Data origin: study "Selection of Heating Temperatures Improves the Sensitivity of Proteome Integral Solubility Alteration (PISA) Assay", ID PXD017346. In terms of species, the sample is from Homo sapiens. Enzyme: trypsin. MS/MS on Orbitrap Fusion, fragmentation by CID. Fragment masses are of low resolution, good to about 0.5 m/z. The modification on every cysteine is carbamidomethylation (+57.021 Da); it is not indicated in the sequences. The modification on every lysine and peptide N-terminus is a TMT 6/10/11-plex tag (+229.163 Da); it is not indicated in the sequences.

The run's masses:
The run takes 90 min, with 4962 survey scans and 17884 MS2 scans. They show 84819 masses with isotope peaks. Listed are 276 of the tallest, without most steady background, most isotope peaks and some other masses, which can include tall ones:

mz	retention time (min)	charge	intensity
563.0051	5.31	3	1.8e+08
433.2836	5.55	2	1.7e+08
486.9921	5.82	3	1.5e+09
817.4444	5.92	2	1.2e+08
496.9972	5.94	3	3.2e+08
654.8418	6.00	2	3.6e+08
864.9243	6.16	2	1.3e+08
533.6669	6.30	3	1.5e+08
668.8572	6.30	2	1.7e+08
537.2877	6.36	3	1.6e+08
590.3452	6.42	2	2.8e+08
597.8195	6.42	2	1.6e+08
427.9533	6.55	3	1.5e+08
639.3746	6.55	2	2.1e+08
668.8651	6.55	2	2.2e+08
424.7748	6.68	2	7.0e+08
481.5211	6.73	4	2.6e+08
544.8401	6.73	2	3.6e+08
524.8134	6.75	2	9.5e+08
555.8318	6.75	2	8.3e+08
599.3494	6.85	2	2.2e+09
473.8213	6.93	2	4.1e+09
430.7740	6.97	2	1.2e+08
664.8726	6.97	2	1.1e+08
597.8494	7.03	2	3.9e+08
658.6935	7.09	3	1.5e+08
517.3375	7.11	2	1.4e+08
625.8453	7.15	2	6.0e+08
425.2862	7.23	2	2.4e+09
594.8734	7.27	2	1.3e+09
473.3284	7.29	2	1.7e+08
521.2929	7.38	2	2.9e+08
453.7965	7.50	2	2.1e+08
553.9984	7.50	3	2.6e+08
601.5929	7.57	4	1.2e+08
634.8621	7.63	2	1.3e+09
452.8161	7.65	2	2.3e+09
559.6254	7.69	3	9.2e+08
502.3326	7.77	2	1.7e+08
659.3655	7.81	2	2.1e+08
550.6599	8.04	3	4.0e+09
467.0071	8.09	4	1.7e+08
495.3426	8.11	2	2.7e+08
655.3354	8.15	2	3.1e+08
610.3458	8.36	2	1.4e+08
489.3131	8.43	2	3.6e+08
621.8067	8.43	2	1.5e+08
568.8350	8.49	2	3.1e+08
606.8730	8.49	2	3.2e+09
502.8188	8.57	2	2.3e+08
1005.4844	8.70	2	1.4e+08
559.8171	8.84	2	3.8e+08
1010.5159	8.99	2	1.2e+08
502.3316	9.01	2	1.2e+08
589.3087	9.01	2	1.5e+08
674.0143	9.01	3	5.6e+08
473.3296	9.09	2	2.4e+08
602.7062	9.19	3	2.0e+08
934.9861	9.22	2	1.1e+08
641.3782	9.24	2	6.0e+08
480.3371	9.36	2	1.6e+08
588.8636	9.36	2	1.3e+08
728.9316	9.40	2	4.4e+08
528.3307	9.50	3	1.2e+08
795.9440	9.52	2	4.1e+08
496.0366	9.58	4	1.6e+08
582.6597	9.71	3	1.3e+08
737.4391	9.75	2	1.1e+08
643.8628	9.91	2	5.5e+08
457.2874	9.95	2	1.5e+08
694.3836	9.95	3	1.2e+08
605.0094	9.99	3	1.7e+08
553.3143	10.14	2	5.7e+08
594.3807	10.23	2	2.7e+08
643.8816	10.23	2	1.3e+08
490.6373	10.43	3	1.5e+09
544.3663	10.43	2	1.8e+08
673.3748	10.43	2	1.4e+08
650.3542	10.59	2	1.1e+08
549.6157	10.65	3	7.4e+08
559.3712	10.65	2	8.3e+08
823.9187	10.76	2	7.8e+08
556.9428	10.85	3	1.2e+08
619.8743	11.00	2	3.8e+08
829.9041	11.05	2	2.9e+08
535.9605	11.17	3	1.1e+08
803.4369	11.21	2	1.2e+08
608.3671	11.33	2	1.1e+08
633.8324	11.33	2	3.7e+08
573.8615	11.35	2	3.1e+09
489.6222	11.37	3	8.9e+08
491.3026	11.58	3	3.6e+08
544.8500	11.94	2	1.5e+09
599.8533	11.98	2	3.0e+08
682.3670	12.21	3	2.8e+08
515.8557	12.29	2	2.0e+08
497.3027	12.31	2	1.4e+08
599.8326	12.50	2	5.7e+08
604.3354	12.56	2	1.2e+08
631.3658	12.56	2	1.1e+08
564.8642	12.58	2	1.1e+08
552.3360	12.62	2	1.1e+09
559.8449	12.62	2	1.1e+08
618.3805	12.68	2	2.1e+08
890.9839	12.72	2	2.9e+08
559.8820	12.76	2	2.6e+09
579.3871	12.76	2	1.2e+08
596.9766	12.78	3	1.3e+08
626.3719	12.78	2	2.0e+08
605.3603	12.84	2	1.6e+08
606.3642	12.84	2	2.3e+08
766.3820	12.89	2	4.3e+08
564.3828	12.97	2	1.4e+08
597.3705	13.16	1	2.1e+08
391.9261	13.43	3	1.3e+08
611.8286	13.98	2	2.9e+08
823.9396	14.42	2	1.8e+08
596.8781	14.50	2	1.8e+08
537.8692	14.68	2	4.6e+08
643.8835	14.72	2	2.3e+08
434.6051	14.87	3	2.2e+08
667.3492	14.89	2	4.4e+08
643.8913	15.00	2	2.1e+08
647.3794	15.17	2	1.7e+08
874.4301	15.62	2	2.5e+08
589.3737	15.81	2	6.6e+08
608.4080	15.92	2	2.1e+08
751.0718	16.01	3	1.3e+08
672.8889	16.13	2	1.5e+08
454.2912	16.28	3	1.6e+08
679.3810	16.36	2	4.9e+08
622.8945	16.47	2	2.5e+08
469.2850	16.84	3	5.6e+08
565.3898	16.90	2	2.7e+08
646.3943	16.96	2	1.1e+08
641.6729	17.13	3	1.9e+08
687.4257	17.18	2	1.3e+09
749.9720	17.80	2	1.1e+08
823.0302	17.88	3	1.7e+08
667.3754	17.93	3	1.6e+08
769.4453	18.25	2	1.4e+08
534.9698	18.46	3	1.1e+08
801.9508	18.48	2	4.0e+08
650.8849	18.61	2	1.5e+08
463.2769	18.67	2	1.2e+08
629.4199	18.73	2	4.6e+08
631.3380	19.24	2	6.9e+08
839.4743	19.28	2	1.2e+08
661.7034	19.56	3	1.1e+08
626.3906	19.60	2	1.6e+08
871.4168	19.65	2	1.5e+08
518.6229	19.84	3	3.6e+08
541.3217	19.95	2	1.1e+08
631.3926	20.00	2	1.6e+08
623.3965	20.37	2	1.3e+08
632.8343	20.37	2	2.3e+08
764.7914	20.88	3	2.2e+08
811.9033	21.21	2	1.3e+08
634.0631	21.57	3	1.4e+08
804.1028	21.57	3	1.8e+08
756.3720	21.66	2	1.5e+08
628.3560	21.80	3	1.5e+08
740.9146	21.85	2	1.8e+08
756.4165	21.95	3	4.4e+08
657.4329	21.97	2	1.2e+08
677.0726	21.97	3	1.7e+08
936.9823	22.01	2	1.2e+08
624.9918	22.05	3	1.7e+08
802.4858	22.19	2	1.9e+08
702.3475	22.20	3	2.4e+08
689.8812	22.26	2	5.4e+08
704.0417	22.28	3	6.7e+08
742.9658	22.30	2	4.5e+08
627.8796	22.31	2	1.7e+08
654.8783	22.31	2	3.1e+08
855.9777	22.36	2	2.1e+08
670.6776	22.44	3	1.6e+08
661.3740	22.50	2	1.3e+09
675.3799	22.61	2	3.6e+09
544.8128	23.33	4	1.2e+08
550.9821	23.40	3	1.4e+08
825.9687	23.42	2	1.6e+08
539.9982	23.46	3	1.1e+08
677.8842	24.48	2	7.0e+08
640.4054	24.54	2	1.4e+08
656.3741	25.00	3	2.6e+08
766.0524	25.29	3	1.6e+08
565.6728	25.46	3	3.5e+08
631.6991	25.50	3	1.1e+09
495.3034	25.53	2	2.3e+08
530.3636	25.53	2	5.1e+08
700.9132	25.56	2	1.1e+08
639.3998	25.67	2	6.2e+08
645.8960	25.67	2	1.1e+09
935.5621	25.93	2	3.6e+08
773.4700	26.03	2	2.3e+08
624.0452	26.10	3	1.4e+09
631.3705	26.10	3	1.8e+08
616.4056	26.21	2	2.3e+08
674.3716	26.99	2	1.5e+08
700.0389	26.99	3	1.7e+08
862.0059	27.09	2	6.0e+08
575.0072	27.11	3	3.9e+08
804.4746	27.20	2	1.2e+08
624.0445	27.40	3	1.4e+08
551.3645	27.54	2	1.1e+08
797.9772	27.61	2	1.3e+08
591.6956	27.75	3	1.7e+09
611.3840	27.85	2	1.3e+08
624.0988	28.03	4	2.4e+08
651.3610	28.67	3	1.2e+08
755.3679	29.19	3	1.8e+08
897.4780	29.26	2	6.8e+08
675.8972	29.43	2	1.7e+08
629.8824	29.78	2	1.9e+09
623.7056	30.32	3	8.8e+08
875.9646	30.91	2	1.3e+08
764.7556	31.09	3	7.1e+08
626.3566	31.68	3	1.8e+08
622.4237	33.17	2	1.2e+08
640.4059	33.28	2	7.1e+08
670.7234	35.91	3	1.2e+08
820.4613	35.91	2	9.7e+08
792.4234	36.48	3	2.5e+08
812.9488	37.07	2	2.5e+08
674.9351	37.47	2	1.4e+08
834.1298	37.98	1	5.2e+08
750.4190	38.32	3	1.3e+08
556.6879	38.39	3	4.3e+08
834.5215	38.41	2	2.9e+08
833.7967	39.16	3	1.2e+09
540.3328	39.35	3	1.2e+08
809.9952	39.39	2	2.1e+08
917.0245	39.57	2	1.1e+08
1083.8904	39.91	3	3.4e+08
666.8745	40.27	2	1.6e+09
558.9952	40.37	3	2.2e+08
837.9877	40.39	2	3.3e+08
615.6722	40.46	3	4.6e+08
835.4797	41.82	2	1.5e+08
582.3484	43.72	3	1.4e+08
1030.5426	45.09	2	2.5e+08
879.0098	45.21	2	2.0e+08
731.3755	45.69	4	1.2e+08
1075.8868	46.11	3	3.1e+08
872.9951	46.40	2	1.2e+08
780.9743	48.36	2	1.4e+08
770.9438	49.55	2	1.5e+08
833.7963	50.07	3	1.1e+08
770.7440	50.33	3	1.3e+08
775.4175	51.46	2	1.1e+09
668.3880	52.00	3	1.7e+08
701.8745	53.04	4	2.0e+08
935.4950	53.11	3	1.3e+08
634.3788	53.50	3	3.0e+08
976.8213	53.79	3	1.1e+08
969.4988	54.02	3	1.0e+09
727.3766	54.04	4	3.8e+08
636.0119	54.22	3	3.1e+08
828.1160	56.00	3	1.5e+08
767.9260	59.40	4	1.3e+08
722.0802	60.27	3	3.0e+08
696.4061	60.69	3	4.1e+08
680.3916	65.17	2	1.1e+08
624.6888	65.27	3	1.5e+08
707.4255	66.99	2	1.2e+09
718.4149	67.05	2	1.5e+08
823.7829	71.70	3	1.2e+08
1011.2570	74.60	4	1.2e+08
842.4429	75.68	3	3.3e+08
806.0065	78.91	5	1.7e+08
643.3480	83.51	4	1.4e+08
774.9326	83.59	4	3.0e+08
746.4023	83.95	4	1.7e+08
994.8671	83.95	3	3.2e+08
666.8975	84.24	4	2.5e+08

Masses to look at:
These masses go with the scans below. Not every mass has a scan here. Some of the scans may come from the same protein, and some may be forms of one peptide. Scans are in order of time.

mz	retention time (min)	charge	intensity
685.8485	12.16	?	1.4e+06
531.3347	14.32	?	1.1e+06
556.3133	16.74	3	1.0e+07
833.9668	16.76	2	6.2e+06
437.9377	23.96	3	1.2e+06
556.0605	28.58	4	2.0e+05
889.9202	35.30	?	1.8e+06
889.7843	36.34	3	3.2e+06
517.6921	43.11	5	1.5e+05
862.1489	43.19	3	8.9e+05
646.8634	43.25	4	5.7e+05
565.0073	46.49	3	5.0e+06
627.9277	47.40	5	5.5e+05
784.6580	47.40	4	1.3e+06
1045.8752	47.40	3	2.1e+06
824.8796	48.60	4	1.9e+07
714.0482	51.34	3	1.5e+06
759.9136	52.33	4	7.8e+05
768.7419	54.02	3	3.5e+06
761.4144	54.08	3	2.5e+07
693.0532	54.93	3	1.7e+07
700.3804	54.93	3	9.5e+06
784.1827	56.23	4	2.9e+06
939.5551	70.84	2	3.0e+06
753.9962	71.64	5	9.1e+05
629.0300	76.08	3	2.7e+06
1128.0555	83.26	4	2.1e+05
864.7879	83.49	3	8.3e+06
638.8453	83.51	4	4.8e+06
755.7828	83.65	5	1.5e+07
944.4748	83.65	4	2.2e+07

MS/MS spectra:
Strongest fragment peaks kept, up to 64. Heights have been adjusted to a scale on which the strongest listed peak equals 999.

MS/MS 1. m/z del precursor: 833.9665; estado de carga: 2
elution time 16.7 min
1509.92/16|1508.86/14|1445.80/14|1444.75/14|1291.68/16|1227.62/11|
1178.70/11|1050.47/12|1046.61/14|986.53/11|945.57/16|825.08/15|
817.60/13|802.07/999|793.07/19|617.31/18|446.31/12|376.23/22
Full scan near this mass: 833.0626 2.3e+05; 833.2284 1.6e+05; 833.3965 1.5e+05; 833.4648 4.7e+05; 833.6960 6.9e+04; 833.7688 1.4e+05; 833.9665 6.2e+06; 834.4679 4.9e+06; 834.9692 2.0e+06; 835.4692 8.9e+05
Fragment ions:
376.23  y1
1291.68  b10
Match: PFM[Oxidation]TGAAEQIK (90%)
Protein: Translationally-controlled tumor protein (TPT1, P13693) (or a close relative)

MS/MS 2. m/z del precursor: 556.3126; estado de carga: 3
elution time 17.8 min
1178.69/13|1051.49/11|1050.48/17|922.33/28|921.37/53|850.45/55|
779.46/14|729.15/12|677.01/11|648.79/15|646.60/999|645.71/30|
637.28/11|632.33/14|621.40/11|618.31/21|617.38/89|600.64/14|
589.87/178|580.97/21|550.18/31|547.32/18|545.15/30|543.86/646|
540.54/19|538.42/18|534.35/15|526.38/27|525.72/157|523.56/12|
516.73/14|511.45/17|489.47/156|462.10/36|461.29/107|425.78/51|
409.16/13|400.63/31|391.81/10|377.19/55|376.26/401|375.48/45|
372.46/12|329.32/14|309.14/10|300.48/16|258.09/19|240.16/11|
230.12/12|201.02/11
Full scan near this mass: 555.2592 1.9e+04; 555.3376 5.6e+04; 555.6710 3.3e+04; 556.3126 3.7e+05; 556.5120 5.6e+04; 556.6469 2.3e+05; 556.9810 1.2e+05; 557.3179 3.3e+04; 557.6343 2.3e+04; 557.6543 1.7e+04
Fragment ions:
376.26  y1
489.47  y2
617.38  y3
850.45  b6
425.78  b6++
921.37  b7
461.29  b7++
1050.48  b8
525.72  b8++
589.87  b9++
646.60  b10++
580.97  b9-H2O++
377.19  y1 isotope
618.31  y3 isotope
922.33  b7 isotope
1051.49  b8 isotope
Match: PFM[Oxidation]TGAAEQIK (98%)
Protein: Translationally-controlled tumor protein (TPT1, P13693) (or a close relative)

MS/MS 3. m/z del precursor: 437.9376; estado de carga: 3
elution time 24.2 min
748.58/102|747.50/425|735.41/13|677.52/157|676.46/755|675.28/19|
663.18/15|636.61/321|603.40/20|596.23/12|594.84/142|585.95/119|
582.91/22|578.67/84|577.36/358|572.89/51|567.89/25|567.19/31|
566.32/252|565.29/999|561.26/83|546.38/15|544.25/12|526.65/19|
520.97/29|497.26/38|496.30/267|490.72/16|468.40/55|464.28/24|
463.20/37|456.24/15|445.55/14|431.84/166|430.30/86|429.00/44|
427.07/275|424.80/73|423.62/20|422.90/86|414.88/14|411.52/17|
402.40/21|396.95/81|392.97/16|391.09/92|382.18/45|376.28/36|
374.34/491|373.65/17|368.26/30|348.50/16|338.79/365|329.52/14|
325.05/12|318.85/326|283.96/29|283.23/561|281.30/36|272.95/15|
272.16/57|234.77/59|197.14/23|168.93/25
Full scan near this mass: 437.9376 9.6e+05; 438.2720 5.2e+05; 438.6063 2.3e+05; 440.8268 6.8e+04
Fragment ions:
272.16  y2
468.40  y4
234.77  y4++
565.29  y5
283.23  y5++
636.61  y6
318.85  y6++
577.36  b3
676.46  b4
338.79  b4++
747.50  b5
374.34  b5++
422.90  b6++
520.97  b8++
566.32  y5 isotope
677.52  b4 isotope
748.58  b5 isotope
Match: LAYVAPT[Dehydrated]IPR (90%)
Protein: Protein phosphatase 1 regulatory subunit 12A (PPP1R12A, O14974)

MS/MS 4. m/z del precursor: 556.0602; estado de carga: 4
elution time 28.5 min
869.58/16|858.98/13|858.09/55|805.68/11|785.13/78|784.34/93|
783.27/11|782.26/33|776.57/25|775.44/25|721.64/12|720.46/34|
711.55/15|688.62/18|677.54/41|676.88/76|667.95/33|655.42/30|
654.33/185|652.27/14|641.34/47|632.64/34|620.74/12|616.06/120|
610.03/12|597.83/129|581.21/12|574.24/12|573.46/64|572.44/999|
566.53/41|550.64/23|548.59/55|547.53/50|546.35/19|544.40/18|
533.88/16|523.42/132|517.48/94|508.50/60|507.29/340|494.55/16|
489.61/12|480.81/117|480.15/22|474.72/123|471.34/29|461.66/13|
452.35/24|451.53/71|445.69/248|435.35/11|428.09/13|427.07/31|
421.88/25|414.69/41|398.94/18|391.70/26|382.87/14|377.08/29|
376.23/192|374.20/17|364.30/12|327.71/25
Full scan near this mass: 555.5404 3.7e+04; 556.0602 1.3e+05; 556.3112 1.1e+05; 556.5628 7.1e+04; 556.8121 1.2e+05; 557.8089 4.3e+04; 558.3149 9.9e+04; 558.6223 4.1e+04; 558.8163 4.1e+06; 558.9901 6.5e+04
Fragment ions:
376.23  y1
507.29  y2
654.33  y3
782.26  y4
597.83  b10++
641.34  b11++
676.88  b12++
720.46  b13++
784.34  b14++
858.09  b15++
377.08  y1 isotope
655.42  y3 isotope
783.27  y4 isotope
Match: GAHVYAPGIVSASQFMK (99%)
Protein: tRNA (cytosine(72)-C(5))-methyltransferase NSUN6 (NSUN6, Q8TEA1)

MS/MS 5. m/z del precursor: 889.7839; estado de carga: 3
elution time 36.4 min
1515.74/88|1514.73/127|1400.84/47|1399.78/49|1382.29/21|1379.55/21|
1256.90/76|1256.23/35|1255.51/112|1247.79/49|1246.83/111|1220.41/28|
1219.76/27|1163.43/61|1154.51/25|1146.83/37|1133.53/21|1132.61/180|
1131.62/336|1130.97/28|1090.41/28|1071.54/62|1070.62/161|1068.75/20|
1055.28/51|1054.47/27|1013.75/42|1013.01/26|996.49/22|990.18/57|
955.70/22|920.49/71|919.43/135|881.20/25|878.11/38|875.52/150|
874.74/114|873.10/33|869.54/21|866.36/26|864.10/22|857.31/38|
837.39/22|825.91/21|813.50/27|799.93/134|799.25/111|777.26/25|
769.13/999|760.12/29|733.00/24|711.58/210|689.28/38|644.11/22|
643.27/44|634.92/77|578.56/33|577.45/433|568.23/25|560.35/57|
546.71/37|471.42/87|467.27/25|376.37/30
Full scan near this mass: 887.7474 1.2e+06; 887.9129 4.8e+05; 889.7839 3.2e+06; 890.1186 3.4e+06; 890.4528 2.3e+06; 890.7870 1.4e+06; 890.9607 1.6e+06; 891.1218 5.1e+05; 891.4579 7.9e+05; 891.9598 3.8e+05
Fragment ions: none made
Match: no peptide assigned

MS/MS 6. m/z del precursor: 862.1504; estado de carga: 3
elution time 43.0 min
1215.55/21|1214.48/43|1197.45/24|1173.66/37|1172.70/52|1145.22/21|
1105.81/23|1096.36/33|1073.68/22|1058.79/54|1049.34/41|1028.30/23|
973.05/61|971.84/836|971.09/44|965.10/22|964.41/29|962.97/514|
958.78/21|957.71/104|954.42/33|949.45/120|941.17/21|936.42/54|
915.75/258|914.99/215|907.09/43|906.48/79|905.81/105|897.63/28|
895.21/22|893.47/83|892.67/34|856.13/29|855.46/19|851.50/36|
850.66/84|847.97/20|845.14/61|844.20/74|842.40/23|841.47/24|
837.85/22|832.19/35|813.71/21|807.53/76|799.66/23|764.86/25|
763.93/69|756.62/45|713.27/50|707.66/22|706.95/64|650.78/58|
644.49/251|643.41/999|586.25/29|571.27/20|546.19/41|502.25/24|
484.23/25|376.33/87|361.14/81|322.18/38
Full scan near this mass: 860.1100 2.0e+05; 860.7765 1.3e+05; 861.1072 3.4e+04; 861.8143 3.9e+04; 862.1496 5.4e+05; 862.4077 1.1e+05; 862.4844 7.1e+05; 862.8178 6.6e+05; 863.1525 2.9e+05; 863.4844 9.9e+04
Fragment ions:
376.33  y1
756.62  y5
1058.79  y8
1172.70  y9
893.47  y14++
361.14  b1
706.95  b9++
807.53  b11++
914.99  b13++
905.81  b13-H2O++
643.41  y4 or y10++
962.97  b14-H2O++ or b14-NH3++
971.84  b14++ or y7
1173.66  y9 isotope
Match: MRPWLEEQINSNTIPGLK (99%)
Protein: Interferon regulatory factor 2 (IRF2, P14316)

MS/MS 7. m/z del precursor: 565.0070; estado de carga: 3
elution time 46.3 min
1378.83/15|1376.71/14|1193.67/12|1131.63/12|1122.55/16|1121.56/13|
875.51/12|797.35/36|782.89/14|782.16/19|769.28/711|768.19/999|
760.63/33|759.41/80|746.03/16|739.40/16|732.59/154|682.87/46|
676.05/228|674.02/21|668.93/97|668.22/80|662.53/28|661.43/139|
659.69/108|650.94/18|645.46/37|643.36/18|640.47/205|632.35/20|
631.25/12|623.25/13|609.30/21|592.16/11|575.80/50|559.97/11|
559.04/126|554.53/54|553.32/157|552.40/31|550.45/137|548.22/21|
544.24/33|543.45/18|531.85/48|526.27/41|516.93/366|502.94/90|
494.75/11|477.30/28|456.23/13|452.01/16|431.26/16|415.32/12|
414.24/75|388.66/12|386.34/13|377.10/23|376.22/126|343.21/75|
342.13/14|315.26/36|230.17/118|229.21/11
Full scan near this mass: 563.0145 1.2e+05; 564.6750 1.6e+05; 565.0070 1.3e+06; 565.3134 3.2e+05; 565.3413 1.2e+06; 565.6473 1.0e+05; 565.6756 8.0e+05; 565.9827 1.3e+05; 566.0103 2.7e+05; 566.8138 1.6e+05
Fragment ions:
376.22  y1
661.43  y3
640.47  y9++
676.05  y10++
343.21  b1
414.24  b2
516.93  b8++
1131.63  b9
659.69  b10++
544.24  y2-H2O
550.45  b4-H2O
315.26  a1
559.04  prec-H2O+++
377.10  y1 isotope
415.32  b2 isotope
662.53  y3 isotope
Match: LAPGTIVEVWK + a sodium ion in place of a proton (+21.982 Da) (site open) (90%)
Protein: Beta-hexosaminidase subunit beta (HEXB, P07686)

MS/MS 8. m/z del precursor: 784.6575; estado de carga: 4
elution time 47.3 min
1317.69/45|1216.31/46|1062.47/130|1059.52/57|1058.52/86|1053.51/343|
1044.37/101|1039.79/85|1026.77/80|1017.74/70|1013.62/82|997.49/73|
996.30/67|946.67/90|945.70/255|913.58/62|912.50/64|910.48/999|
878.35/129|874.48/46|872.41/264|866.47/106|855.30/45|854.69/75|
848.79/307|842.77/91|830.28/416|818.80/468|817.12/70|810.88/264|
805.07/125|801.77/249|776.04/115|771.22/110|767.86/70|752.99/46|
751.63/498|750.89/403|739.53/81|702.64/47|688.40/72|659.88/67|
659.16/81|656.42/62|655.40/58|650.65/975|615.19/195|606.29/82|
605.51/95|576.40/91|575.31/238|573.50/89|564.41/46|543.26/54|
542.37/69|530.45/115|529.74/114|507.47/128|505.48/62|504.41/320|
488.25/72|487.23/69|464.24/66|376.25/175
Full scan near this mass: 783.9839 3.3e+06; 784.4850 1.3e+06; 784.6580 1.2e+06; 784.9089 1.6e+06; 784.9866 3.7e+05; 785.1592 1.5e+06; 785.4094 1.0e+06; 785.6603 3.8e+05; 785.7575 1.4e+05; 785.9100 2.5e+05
Fragment ions:
376.25  y1
504.41  y2
575.31  y3
688.40  y4
1013.62  y7
507.47  y7++
750.89  y12++
801.77  y13++
830.28  y14++
910.48  y15++
945.70  y16++
996.30  y17++
1039.79  y18++
605.51  b3
1058.52  b8
573.50  b9++
1317.69  b11
739.53  b12++
767.86  b13++
818.80  b14++
1026.77  b18++
1062.47  b19++
1017.74  b18-H2O++
505.48  y2 isotope
576.40  y3 isotope
1059.52  b8 isotope
Match: MEDPGSVLSTACGTPGYVAPEVLAQK (99%)
Protein: Calcium/calmodulin-dependent protein kinase type 1 (CAMK1, Q14012)

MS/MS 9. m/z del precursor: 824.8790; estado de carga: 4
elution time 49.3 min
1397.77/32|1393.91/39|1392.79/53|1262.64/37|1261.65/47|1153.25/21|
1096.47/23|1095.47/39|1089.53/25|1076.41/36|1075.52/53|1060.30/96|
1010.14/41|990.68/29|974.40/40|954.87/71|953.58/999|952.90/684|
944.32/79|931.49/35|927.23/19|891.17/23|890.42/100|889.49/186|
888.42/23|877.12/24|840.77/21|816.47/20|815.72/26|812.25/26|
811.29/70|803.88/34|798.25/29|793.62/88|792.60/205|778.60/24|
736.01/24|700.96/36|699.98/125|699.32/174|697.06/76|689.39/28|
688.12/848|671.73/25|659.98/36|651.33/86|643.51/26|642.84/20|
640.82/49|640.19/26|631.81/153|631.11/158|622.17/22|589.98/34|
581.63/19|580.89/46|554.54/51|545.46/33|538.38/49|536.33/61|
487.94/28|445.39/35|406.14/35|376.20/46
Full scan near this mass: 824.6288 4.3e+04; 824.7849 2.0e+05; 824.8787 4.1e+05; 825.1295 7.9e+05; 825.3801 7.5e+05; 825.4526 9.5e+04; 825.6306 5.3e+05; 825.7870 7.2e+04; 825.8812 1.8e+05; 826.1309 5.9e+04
Fragment ions: none made
Match: no reliable match

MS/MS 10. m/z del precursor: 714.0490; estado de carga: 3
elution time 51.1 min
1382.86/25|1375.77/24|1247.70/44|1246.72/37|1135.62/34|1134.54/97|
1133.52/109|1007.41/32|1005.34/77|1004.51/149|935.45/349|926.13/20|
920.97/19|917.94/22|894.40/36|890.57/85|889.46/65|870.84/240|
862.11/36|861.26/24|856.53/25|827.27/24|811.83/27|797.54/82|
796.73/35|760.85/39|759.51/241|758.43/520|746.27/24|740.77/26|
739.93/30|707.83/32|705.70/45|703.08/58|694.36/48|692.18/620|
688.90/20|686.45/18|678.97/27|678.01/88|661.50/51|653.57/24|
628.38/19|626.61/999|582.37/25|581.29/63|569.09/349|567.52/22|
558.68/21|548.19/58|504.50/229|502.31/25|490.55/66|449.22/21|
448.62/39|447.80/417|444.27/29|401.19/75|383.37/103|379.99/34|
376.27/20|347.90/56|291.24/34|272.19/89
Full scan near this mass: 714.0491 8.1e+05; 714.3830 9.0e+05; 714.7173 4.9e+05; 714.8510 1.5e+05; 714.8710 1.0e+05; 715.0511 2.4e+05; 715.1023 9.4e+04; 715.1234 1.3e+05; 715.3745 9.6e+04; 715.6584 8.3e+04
Fragment ions:
272.19  y2
401.19  y3
548.19  y4
661.50  y5
758.43  y6
889.46  y7
1004.51  y8
1133.52  y9
1246.72  y10
1375.77  y11
444.27  b2
581.29  b3
291.24  b3++
694.36  b4
347.90  b4++
383.37  b5++
894.40  b6
447.80  b6++
504.50  b7++
569.09  b8++
626.61  b9++
1382.86  b10
692.18  b10++
870.84  b13++
935.45  b14++
582.37  b3 isotope
759.51  y6 isotope
1005.34  y8 isotope
1134.54  y9 isotope
Match: TLHLAEIEDMPLFEPR (99%)
Protein: Inactive tyrosine-protein kinase 7 (PTK7, Q13308)

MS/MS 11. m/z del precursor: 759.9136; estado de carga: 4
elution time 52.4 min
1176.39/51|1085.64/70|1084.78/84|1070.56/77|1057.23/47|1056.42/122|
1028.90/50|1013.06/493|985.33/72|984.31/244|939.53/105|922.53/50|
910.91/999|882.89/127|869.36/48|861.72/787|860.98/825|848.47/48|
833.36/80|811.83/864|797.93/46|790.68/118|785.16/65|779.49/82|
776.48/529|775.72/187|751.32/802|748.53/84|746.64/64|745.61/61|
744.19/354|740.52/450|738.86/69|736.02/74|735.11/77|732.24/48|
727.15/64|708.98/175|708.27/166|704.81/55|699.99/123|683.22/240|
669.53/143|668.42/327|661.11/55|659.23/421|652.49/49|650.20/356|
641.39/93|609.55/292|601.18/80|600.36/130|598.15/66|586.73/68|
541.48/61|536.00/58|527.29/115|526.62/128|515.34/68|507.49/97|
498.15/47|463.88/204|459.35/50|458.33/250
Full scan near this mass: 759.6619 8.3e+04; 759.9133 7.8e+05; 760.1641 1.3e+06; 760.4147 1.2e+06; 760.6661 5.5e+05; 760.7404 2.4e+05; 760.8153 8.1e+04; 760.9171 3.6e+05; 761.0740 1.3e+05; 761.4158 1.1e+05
Fragment ions:
683.22  y13++
740.52  y14++
775.72  y15++
811.83  y16++
860.98  y17++
910.91  y18++
984.31  y19++
1056.42  y21++
1084.78  y22++
790.68  y24+++
458.33  b2
668.42  b4
869.36  b6
463.88  b7++
507.49  b8++
1070.56  b9
609.55  b10++
779.49  b14++
527.29  a3
459.35  b2 isotope
669.53  b4 isotope
Match: EVPISNGSGFVVAADGLIVTNAHVVADR (99%)
Protein: Serine protease HTRA2, mitochondrial (HTRA2, O43464)

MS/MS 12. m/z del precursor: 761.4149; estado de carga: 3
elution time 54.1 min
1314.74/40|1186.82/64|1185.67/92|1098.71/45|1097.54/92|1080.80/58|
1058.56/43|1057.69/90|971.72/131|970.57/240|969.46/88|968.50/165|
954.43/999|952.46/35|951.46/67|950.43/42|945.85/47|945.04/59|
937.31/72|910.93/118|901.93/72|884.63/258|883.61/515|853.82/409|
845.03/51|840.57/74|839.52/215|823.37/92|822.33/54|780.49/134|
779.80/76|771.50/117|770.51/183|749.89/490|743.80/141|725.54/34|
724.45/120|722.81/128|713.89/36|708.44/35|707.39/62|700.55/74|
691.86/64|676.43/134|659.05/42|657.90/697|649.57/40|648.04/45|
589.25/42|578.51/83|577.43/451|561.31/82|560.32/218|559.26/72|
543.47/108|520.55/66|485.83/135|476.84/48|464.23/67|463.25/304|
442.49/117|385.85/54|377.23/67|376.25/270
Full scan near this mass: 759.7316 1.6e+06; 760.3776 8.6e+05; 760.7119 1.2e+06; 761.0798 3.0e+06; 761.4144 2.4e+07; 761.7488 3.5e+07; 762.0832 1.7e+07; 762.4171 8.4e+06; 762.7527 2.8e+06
Fragment ions:
376.25  y1
463.25  y2
577.43  y3
724.45  y4
839.52  y5
968.50  y6
1097.54  y7
700.55  y10++
543.47  b3
770.51  b5
883.61  b6
442.49  b6++
970.57  b7
485.83  b7++
1057.69  b8
1185.67  b9
1314.74  b10
657.90  b10++
722.81  b11++
853.82  b13++
910.93  b14++
954.43  b15++
560.32  y3-NH3
707.39  y4-NH3
950.43  y6-H2O
951.46  y6-NH3
945.04  b15-H2O++
377.23  y1 isotope
464.23  y2 isotope
561.31  y3-NH3 isotope
578.51  y3 isotope
708.44  y4-NH3 isotope
725.54  y4 isotope
771.50  b5 isotope
840.57  y5 isotope
884.63  b6 isotope
952.46  y6-NH3 isotope
969.46  y6 isotope
971.72  b7 isotope
1058.56  b8 isotope
1098.71  y7 isotope
1186.82  b9 isotope
Match: SLLNLLSSQEEDFNSK (99%)
Protein: Fanconi anemia group I protein (FANCI, Q9NVI1)

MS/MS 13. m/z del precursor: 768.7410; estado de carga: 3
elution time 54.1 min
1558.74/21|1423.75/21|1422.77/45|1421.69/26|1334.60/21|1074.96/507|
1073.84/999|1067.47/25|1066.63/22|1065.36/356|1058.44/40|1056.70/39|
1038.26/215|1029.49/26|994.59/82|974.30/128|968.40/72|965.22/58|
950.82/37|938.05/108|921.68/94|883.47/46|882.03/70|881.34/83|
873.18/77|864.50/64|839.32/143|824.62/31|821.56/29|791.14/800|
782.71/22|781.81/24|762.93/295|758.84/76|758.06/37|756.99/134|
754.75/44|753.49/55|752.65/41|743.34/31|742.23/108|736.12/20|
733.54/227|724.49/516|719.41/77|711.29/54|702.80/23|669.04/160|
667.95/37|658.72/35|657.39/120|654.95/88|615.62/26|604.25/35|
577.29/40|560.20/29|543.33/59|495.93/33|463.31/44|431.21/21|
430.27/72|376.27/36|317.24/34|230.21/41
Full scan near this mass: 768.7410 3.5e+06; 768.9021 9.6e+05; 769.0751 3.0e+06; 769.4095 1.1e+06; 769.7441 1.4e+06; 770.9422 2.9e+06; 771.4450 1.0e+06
Against scan 12, the neutral mass is about 21.98 Da heavier. The peaks in common include that scan's b3, b6, y1, y2, y3, y4 and y5. Moved by the same mass, divided by the ion's charge: that scan's b11++ to 733.54, b13++ to 864.50, b14++ to 921.68, b15++ to 965.22, y10++ to 711.29.
Fragment ions:
376.27  y1
463.31  y2
577.29  y3
724.49  y4
839.32  y5
495.93  y6++
1334.60  y9
667.95  y9++
1421.69  y10
711.29  y10++
824.62  y12++
881.34  y13++
938.05  y14++
994.59  y15++
317.24  b1
430.27  b2
543.33  b3
657.39  b4
883.47  b6
733.54  b11++
791.14  b12++
864.50  b13++
921.68  b14++
965.22  b15++
821.56  y5-H2O
753.49  b5-NH3
762.93  prec-H2O+++
431.21  b2 isotope
Match: SLLNLLSSQEEDFNSK plus a sodium ion in place of a proton (+21.982 Da), site not determined (90%)
Protein: Fanconi anemia group I protein (FANCI, Q9NVI1)

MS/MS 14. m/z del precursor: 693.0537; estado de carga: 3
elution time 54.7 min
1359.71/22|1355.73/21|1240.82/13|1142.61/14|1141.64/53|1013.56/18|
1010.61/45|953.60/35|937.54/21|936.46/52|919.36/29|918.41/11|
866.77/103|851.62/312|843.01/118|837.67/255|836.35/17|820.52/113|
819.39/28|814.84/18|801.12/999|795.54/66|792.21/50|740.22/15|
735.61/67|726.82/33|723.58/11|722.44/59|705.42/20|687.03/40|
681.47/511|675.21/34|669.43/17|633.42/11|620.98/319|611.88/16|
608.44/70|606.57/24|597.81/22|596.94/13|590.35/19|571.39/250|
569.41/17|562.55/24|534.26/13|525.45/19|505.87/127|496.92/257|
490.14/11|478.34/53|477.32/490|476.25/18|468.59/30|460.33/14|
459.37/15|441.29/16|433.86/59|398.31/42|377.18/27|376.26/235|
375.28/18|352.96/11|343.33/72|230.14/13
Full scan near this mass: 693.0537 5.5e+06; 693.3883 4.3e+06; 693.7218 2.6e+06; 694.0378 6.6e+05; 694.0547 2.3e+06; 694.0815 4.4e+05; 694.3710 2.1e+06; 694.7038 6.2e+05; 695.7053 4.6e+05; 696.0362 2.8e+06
Fragment ions:
376.26  y1
477.32  y2
608.44  y3
722.44  y4
936.46  y6
606.57  y9++
343.33  b1
569.41  b3
795.54  b5
398.31  b5++
866.77  b6
953.60  b7
1010.61  b8
505.87  b8++
1141.64  b9
571.39  b9++
620.98  b10++
1355.73  b11
735.61  b12++
801.12  b13++
851.62  b14++
705.42  y4-NH3
820.52  y5-NH3
496.92  b8-H2O++
687.03  prec-H2O+++
377.18  y1 isotope
478.34  y2 isotope
723.58  y4 isotope
937.54  y6 isotope
1142.61  b9 isotope
Match: IPELLASGMVDNMTK (99%)
Protein: Leukocyte elastase inhibitor (SERPINB1, P30740)

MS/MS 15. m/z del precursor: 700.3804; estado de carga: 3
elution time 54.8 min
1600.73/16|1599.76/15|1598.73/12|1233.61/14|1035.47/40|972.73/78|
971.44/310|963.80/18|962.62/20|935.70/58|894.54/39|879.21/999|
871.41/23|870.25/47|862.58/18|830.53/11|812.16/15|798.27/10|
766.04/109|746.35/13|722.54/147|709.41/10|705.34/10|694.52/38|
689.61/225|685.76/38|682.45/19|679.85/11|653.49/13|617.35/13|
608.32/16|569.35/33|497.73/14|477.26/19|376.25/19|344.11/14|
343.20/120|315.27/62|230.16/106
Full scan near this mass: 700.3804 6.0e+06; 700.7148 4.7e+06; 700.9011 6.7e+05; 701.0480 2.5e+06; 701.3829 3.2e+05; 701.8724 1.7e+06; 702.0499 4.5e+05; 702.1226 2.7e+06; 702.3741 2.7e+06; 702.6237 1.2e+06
Compared with scan 14, this peptide measures about 21.98 Da heavier. Shared peaks include that scan's b1, b3, y1, y2, y3 and y4.
Fragment ions:
376.25  y1
477.26  y2
608.32  y3
722.54  y4
1233.61  y9
766.04  y12++
879.21  y14++
343.20  b1
569.35  b3
682.45  b4
689.61  b11++
230.16  y2-H2O++
315.27  a1
694.52  prec-H2O+++
Match: IPELLASGMVDNMTK with a sodium ion in place of a proton (+21.982 Da); the site is not settled (90%)
Protein: Leukocyte elastase inhibitor (SERPINB1, P30740)

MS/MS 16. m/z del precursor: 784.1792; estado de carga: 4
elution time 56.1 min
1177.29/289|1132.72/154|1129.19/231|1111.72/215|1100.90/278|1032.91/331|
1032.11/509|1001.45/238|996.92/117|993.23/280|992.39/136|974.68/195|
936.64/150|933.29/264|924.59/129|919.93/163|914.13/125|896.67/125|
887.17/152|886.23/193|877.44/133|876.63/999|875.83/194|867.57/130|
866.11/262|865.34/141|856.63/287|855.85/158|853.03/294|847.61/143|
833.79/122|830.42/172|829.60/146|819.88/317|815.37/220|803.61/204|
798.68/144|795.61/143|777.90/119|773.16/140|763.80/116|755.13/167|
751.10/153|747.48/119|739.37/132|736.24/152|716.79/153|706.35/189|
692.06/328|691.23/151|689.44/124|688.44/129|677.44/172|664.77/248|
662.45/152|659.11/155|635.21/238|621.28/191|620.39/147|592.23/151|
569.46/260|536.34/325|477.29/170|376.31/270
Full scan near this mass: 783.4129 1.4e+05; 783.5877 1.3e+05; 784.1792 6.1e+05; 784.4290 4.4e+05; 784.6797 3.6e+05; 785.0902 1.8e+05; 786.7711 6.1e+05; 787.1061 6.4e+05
Fragment ions: none made
Match: not identified

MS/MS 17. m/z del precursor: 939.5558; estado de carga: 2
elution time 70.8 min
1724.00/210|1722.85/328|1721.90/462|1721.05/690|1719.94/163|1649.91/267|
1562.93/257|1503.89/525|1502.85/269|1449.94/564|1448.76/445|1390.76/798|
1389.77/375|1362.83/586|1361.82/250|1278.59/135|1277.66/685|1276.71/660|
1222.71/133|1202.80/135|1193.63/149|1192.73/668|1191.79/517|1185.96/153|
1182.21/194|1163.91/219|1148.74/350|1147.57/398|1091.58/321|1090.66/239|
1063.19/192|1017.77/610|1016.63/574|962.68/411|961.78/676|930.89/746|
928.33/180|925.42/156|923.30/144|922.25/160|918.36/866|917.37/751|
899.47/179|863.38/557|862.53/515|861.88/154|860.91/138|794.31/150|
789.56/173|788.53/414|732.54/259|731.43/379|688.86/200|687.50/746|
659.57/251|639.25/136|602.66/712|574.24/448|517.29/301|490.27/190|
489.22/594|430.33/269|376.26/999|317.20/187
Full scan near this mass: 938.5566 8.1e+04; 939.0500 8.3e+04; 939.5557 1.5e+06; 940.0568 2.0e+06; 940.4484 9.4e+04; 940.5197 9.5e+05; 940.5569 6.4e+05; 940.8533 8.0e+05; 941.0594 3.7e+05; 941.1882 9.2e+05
Fragment ions:
376.26  y1
602.66  y3
731.43  y4
862.53  y5
961.78  y6
1090.66  y7
1191.79  y8
1361.82  y10
1448.76  y11
317.20  b1
430.33  b2
517.29  b3
574.24  b4
687.50  b5
788.53  b6
917.37  b7
1016.63  b8
1147.57  b9
1276.71  b10
1389.77  b11
1502.85  b12
899.47  b7-H2O
659.57  a5
489.22  y2 or a3
930.89  prec-H2O++
789.56  b6 isotope
962.68  y6 isotope
1148.74  b9 isotope
Match: SLSGLTEVMEILK (99%)
Protein: Bridge-like lipid transfer protein family member 3A (BLTP3A, Q6BDS2)

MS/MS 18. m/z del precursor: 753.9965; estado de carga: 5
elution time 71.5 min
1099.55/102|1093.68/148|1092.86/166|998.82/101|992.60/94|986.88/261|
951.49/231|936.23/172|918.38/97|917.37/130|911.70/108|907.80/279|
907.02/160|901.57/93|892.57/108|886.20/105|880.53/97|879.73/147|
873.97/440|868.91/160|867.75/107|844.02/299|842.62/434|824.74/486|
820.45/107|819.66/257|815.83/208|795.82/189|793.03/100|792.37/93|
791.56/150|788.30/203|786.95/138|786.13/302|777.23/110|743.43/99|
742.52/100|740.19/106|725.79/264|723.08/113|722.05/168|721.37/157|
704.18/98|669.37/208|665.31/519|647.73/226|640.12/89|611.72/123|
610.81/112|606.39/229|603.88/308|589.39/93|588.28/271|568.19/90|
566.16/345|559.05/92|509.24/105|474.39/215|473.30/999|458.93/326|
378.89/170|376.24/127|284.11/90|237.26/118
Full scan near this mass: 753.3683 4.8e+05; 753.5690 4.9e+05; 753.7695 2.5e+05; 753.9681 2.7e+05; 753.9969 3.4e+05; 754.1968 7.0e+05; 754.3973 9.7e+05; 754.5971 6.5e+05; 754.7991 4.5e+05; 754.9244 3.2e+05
Fragment ions:
376.24  y1
473.30  y2
237.26  y2++
588.28  y3
378.89  y5++
458.93  y6++
566.16  y8++
788.30  b5
901.57  b6
786.13  b12++
842.62  b13++
1092.86  b18++
1099.55  b8-NH3
474.39  y2 isotope
589.39  y3 isotope
Match: ITDNDIQSLVLEIEGTNVSTTYITCPADPK (90%)
Protein: Cilia- and flagella-associated protein 20 (CFAP20, Q9Y6A4)

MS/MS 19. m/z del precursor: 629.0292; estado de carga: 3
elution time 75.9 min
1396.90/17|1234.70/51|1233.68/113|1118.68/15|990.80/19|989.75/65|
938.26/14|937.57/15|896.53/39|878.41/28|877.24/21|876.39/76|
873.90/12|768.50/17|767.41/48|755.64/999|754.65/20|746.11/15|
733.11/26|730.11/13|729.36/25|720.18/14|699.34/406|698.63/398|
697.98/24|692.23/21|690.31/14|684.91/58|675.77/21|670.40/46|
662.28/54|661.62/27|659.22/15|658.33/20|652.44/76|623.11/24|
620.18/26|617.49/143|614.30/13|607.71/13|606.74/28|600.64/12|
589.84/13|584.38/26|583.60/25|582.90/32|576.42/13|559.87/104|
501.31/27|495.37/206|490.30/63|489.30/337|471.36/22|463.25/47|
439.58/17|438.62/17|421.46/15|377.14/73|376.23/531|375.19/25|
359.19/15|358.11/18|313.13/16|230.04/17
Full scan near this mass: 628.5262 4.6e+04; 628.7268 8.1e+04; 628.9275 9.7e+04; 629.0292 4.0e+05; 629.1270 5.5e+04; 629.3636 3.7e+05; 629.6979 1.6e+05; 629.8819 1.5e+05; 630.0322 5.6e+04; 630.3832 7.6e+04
Fragment ions:
376.23  y1
489.30  y2
652.44  y3
767.41  y4
896.53  y5
501.31  b3
729.36  b5
876.39  b6
495.37  b7++
559.87  b8++
1233.68  b9
617.49  b9++
699.34  b10++
755.64  b11++
471.36  y2-H2O
878.41  y5-H2O
623.11  prec-H2O+++
377.14  y1 isotope
490.30  y2 isotope
768.50  y4 isotope
877.24  b6 isotope
1234.70  b9 isotope
Match: TAVLDFIEDYLK (99%)
Protein: Syntaxin-18 (STX18, Q9P2W9)

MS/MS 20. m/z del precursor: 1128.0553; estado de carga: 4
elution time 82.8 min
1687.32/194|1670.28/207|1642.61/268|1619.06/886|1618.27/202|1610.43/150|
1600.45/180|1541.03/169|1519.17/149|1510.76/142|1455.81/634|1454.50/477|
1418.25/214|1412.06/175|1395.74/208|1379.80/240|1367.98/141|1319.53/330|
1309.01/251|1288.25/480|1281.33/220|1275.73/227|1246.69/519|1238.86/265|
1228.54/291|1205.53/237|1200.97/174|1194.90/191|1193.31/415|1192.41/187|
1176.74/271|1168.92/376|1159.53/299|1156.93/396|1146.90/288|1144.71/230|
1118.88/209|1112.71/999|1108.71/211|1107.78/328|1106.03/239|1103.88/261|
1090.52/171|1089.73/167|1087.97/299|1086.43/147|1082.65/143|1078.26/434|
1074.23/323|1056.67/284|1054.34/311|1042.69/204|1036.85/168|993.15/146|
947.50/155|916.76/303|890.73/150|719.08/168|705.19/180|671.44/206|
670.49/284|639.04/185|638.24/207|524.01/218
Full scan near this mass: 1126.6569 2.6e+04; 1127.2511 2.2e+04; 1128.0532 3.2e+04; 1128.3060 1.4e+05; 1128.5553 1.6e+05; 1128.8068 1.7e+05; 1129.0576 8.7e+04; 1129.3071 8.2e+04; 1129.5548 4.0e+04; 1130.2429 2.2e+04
Fragment ions:
670.49  y3
1275.73  y8
916.76  y13++
1168.92  y17++
1319.53  y20++
1510.76  y24++
1056.67  y25+++
1156.93  y28+++
1042.69  b6
1228.54  b8
1087.97  b17++
1200.97  b19++
1082.65  b7-NH3
Match: NYQFFIGENM[Oxidation]NPDGMVALLDYREDGVTPYMIFFK (55%); else NYQFFIGENMNPDGM[Oxidation]VALLDYREDGVTPYMIFFK (30%)
The doubt is over which residue is modified.
Protein: Translationally-controlled tumor protein (TPT1, P13693)

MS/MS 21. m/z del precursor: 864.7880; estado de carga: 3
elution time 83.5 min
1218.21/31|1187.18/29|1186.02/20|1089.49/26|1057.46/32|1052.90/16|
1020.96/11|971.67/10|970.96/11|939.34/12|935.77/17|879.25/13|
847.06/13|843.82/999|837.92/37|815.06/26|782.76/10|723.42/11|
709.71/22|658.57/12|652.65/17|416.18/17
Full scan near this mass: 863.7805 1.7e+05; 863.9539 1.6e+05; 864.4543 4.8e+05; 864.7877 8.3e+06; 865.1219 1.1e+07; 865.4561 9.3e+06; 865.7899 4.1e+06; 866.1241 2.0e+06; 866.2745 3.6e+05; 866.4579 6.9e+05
Fragment ions:
709.71  y10++
1089.49  y16++
Match: ADLEM[Oxidation]QIESLTEELAYLK plus a sodium ion in place of a proton (+21.982 Da), site not determined (40%)
Protein: Keratin, type I cytoskeletal 10 (KRT10, P13645) (or a close relative), a common contaminant, if the peptide is right

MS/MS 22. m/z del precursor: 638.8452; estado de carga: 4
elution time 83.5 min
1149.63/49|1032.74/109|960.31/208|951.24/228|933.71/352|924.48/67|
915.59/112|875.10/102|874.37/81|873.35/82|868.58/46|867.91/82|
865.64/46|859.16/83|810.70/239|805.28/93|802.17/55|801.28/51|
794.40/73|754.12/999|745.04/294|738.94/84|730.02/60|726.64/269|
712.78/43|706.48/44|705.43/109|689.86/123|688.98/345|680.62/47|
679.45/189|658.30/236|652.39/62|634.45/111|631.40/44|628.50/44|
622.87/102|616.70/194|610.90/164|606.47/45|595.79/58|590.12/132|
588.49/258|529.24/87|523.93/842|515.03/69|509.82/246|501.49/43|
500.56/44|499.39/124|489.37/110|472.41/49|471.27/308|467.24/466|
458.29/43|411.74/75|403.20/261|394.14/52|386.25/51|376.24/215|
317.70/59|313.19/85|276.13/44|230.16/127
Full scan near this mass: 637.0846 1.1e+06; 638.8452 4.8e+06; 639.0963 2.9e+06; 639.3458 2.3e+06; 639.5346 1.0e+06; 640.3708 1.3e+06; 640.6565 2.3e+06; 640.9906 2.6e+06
Fragment ions:
376.24  y1
489.37  y2
652.39  y3
754.12  y11++
810.70  y12++
529.24  b3
658.30  b4
805.28  b5
933.71  b6
467.24  b6++
523.93  b7++
588.49  b8++
622.87  b9++
679.45  b10++
730.02  b11++
794.40  b12++
859.16  b13++
915.59  b14++
951.24  b15++
1032.74  b16++
471.27  y2-H2O
705.43  y4-H2O
745.04  y11-H2O++
688.98  y10++ or b16+++
472.41  y2-H2O isotope
Match: ADLEM[Oxidation]QIES[Dehydrated]LTEELAYLK (70%); else ADLEM[Oxidation]QIE[Dehydrated]SLTEELAYLK (10%); else ADLEM[Oxidation]QIESLT[Dehydrated]EELAYLK (5%)
The doubt is over which residue is modified.
Protein: Keratin, type I cytoskeletal 10 (KRT10, P13645) (or a close relative), a common contaminant

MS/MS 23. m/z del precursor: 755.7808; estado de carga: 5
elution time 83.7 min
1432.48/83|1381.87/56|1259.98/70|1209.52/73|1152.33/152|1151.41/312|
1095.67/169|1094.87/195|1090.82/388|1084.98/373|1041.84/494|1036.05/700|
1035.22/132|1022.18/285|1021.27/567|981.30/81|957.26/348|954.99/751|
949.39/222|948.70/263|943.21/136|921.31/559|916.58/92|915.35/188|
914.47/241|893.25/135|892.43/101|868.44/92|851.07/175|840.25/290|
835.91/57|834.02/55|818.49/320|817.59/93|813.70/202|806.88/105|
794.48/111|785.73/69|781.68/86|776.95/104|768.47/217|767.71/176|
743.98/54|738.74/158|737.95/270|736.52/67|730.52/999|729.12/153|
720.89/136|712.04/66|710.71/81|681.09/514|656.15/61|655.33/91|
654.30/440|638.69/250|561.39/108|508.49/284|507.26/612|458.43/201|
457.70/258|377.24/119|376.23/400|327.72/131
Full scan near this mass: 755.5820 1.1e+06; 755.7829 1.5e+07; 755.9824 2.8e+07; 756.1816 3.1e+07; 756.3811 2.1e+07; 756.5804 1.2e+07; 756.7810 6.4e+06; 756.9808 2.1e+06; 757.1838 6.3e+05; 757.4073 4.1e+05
Fragment ions:
376.23  y1
507.26  y2
654.30  y3
327.72  y3++
817.59  y4
914.47  y5
457.70  y5++
737.95  y10++
794.48  y11++
835.91  b13++
892.43  b14++
957.26  b15++
1021.27  b16++
1094.87  b17++
1151.41  b18++
377.24  y1 isotope
655.33  y3 isotope
Match: ASFEEASNQLINHIEQFLDTNETPYFMK (90%)
Protein: X-ray repair cross-complementing protein 5 (XRCC5, P13010)

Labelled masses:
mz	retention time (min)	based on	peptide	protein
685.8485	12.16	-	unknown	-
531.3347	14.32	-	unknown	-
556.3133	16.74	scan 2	PFM[Oxidation]TGAAEQIK	TPT1 (or a close relative)
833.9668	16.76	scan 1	PFM[Oxidation]TGAAEQIK	TPT1 (or a close relative)
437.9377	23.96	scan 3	LAYVAPT[Dehydrated]IPR	PPP1R12A
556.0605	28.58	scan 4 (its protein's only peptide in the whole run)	GAHVYAPGIVSASQFMK	NSUN6 (rests on one peptide)
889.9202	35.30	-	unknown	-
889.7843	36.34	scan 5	unknown	-
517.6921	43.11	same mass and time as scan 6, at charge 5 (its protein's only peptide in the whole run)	MRPWLEEQINSNTIPGLK	IRF2 (rests on one peptide)
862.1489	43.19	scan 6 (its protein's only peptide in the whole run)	MRPWLEEQINSNTIPGLK	IRF2 (rests on one peptide)
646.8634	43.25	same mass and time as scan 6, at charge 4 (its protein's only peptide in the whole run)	MRPWLEEQINSNTIPGLK	IRF2 (rests on one peptide)
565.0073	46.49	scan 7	LAPGTIVEVWK with a sodium ion in place of a proton (+21.982 Da); the site is not settled	HEXB
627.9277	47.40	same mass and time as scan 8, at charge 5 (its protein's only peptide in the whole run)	MEDPGSVLSTACGTPGYVAPEVLAQK	CAMK1 (rests on one peptide)
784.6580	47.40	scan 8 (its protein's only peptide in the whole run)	MEDPGSVLSTACGTPGYVAPEVLAQK	CAMK1 (rests on one peptide)
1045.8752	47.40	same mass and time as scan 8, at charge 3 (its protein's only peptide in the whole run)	MEDPGSVLSTACGTPGYVAPEVLAQK	CAMK1 (rests on one peptide)
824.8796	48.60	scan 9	unknown	-
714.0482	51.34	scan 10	TLHLAEIEDMPLFEPR	PTK7
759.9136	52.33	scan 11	EVPISNGSGFVVAADGLIVTNAHVVADR	HTRA2
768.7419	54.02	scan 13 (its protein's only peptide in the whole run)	SLLNLLSSQEEDFNSK with a sodium ion in place of a proton (+21.982 Da) (unlocalised)	FANCI (rests on one peptide)
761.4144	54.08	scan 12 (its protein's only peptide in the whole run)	SLLNLLSSQEEDFNSK	FANCI (rests on one peptide)
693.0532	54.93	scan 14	IPELLASGMVDNMTK	SERPINB1
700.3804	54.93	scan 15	IPELLASGMVDNMTK with a sodium ion in place of a proton (+21.982 Da); the site is not settled	SERPINB1
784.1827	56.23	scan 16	unknown	-
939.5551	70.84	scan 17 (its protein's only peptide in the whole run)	SLSGLTEVMEILK	BLTP3A (rests on one peptide)
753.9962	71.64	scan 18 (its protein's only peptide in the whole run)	ITDNDIQSLVLEIEGTNVSTTYITCPADPK	CFAP20 (rests on one peptide)
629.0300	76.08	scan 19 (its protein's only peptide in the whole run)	TAVLDFIEDYLK	STX18 (rests on one peptide)
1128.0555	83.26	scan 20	NYQFFIGENM[Oxidation]NPDGMVALLDYREDGVTPYMIFFK (site uncertain)	TPT1
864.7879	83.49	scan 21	ADLEM[Oxidation]QIESLTEELAYLK plus a sodium ion in place of a proton (+21.982 Da), site not determined (only a guess)	KRT10 (or a close relative), a contaminant, if the peptide is right
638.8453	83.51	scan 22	ADLEM[Oxidation]QIES[Dehydrated]LTEELAYLK (site uncertain)	KRT10 (or a close relative), a contaminant
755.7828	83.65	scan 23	ASFEEASNQLINHIEQFLDTNETPYFMK	XRCC5
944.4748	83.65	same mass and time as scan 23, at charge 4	ASFEEASNQLINHIEQFLDTNETPYFMK	XRCC5

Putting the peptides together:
- Scans 1, 2 and 20: 2 peptides of Translationally-controlled tumor protein (TPT1, P13693). These scans cover residues 113-123 and 131-164 of its 172 residues. 1 of the peptides could also come from a close relative.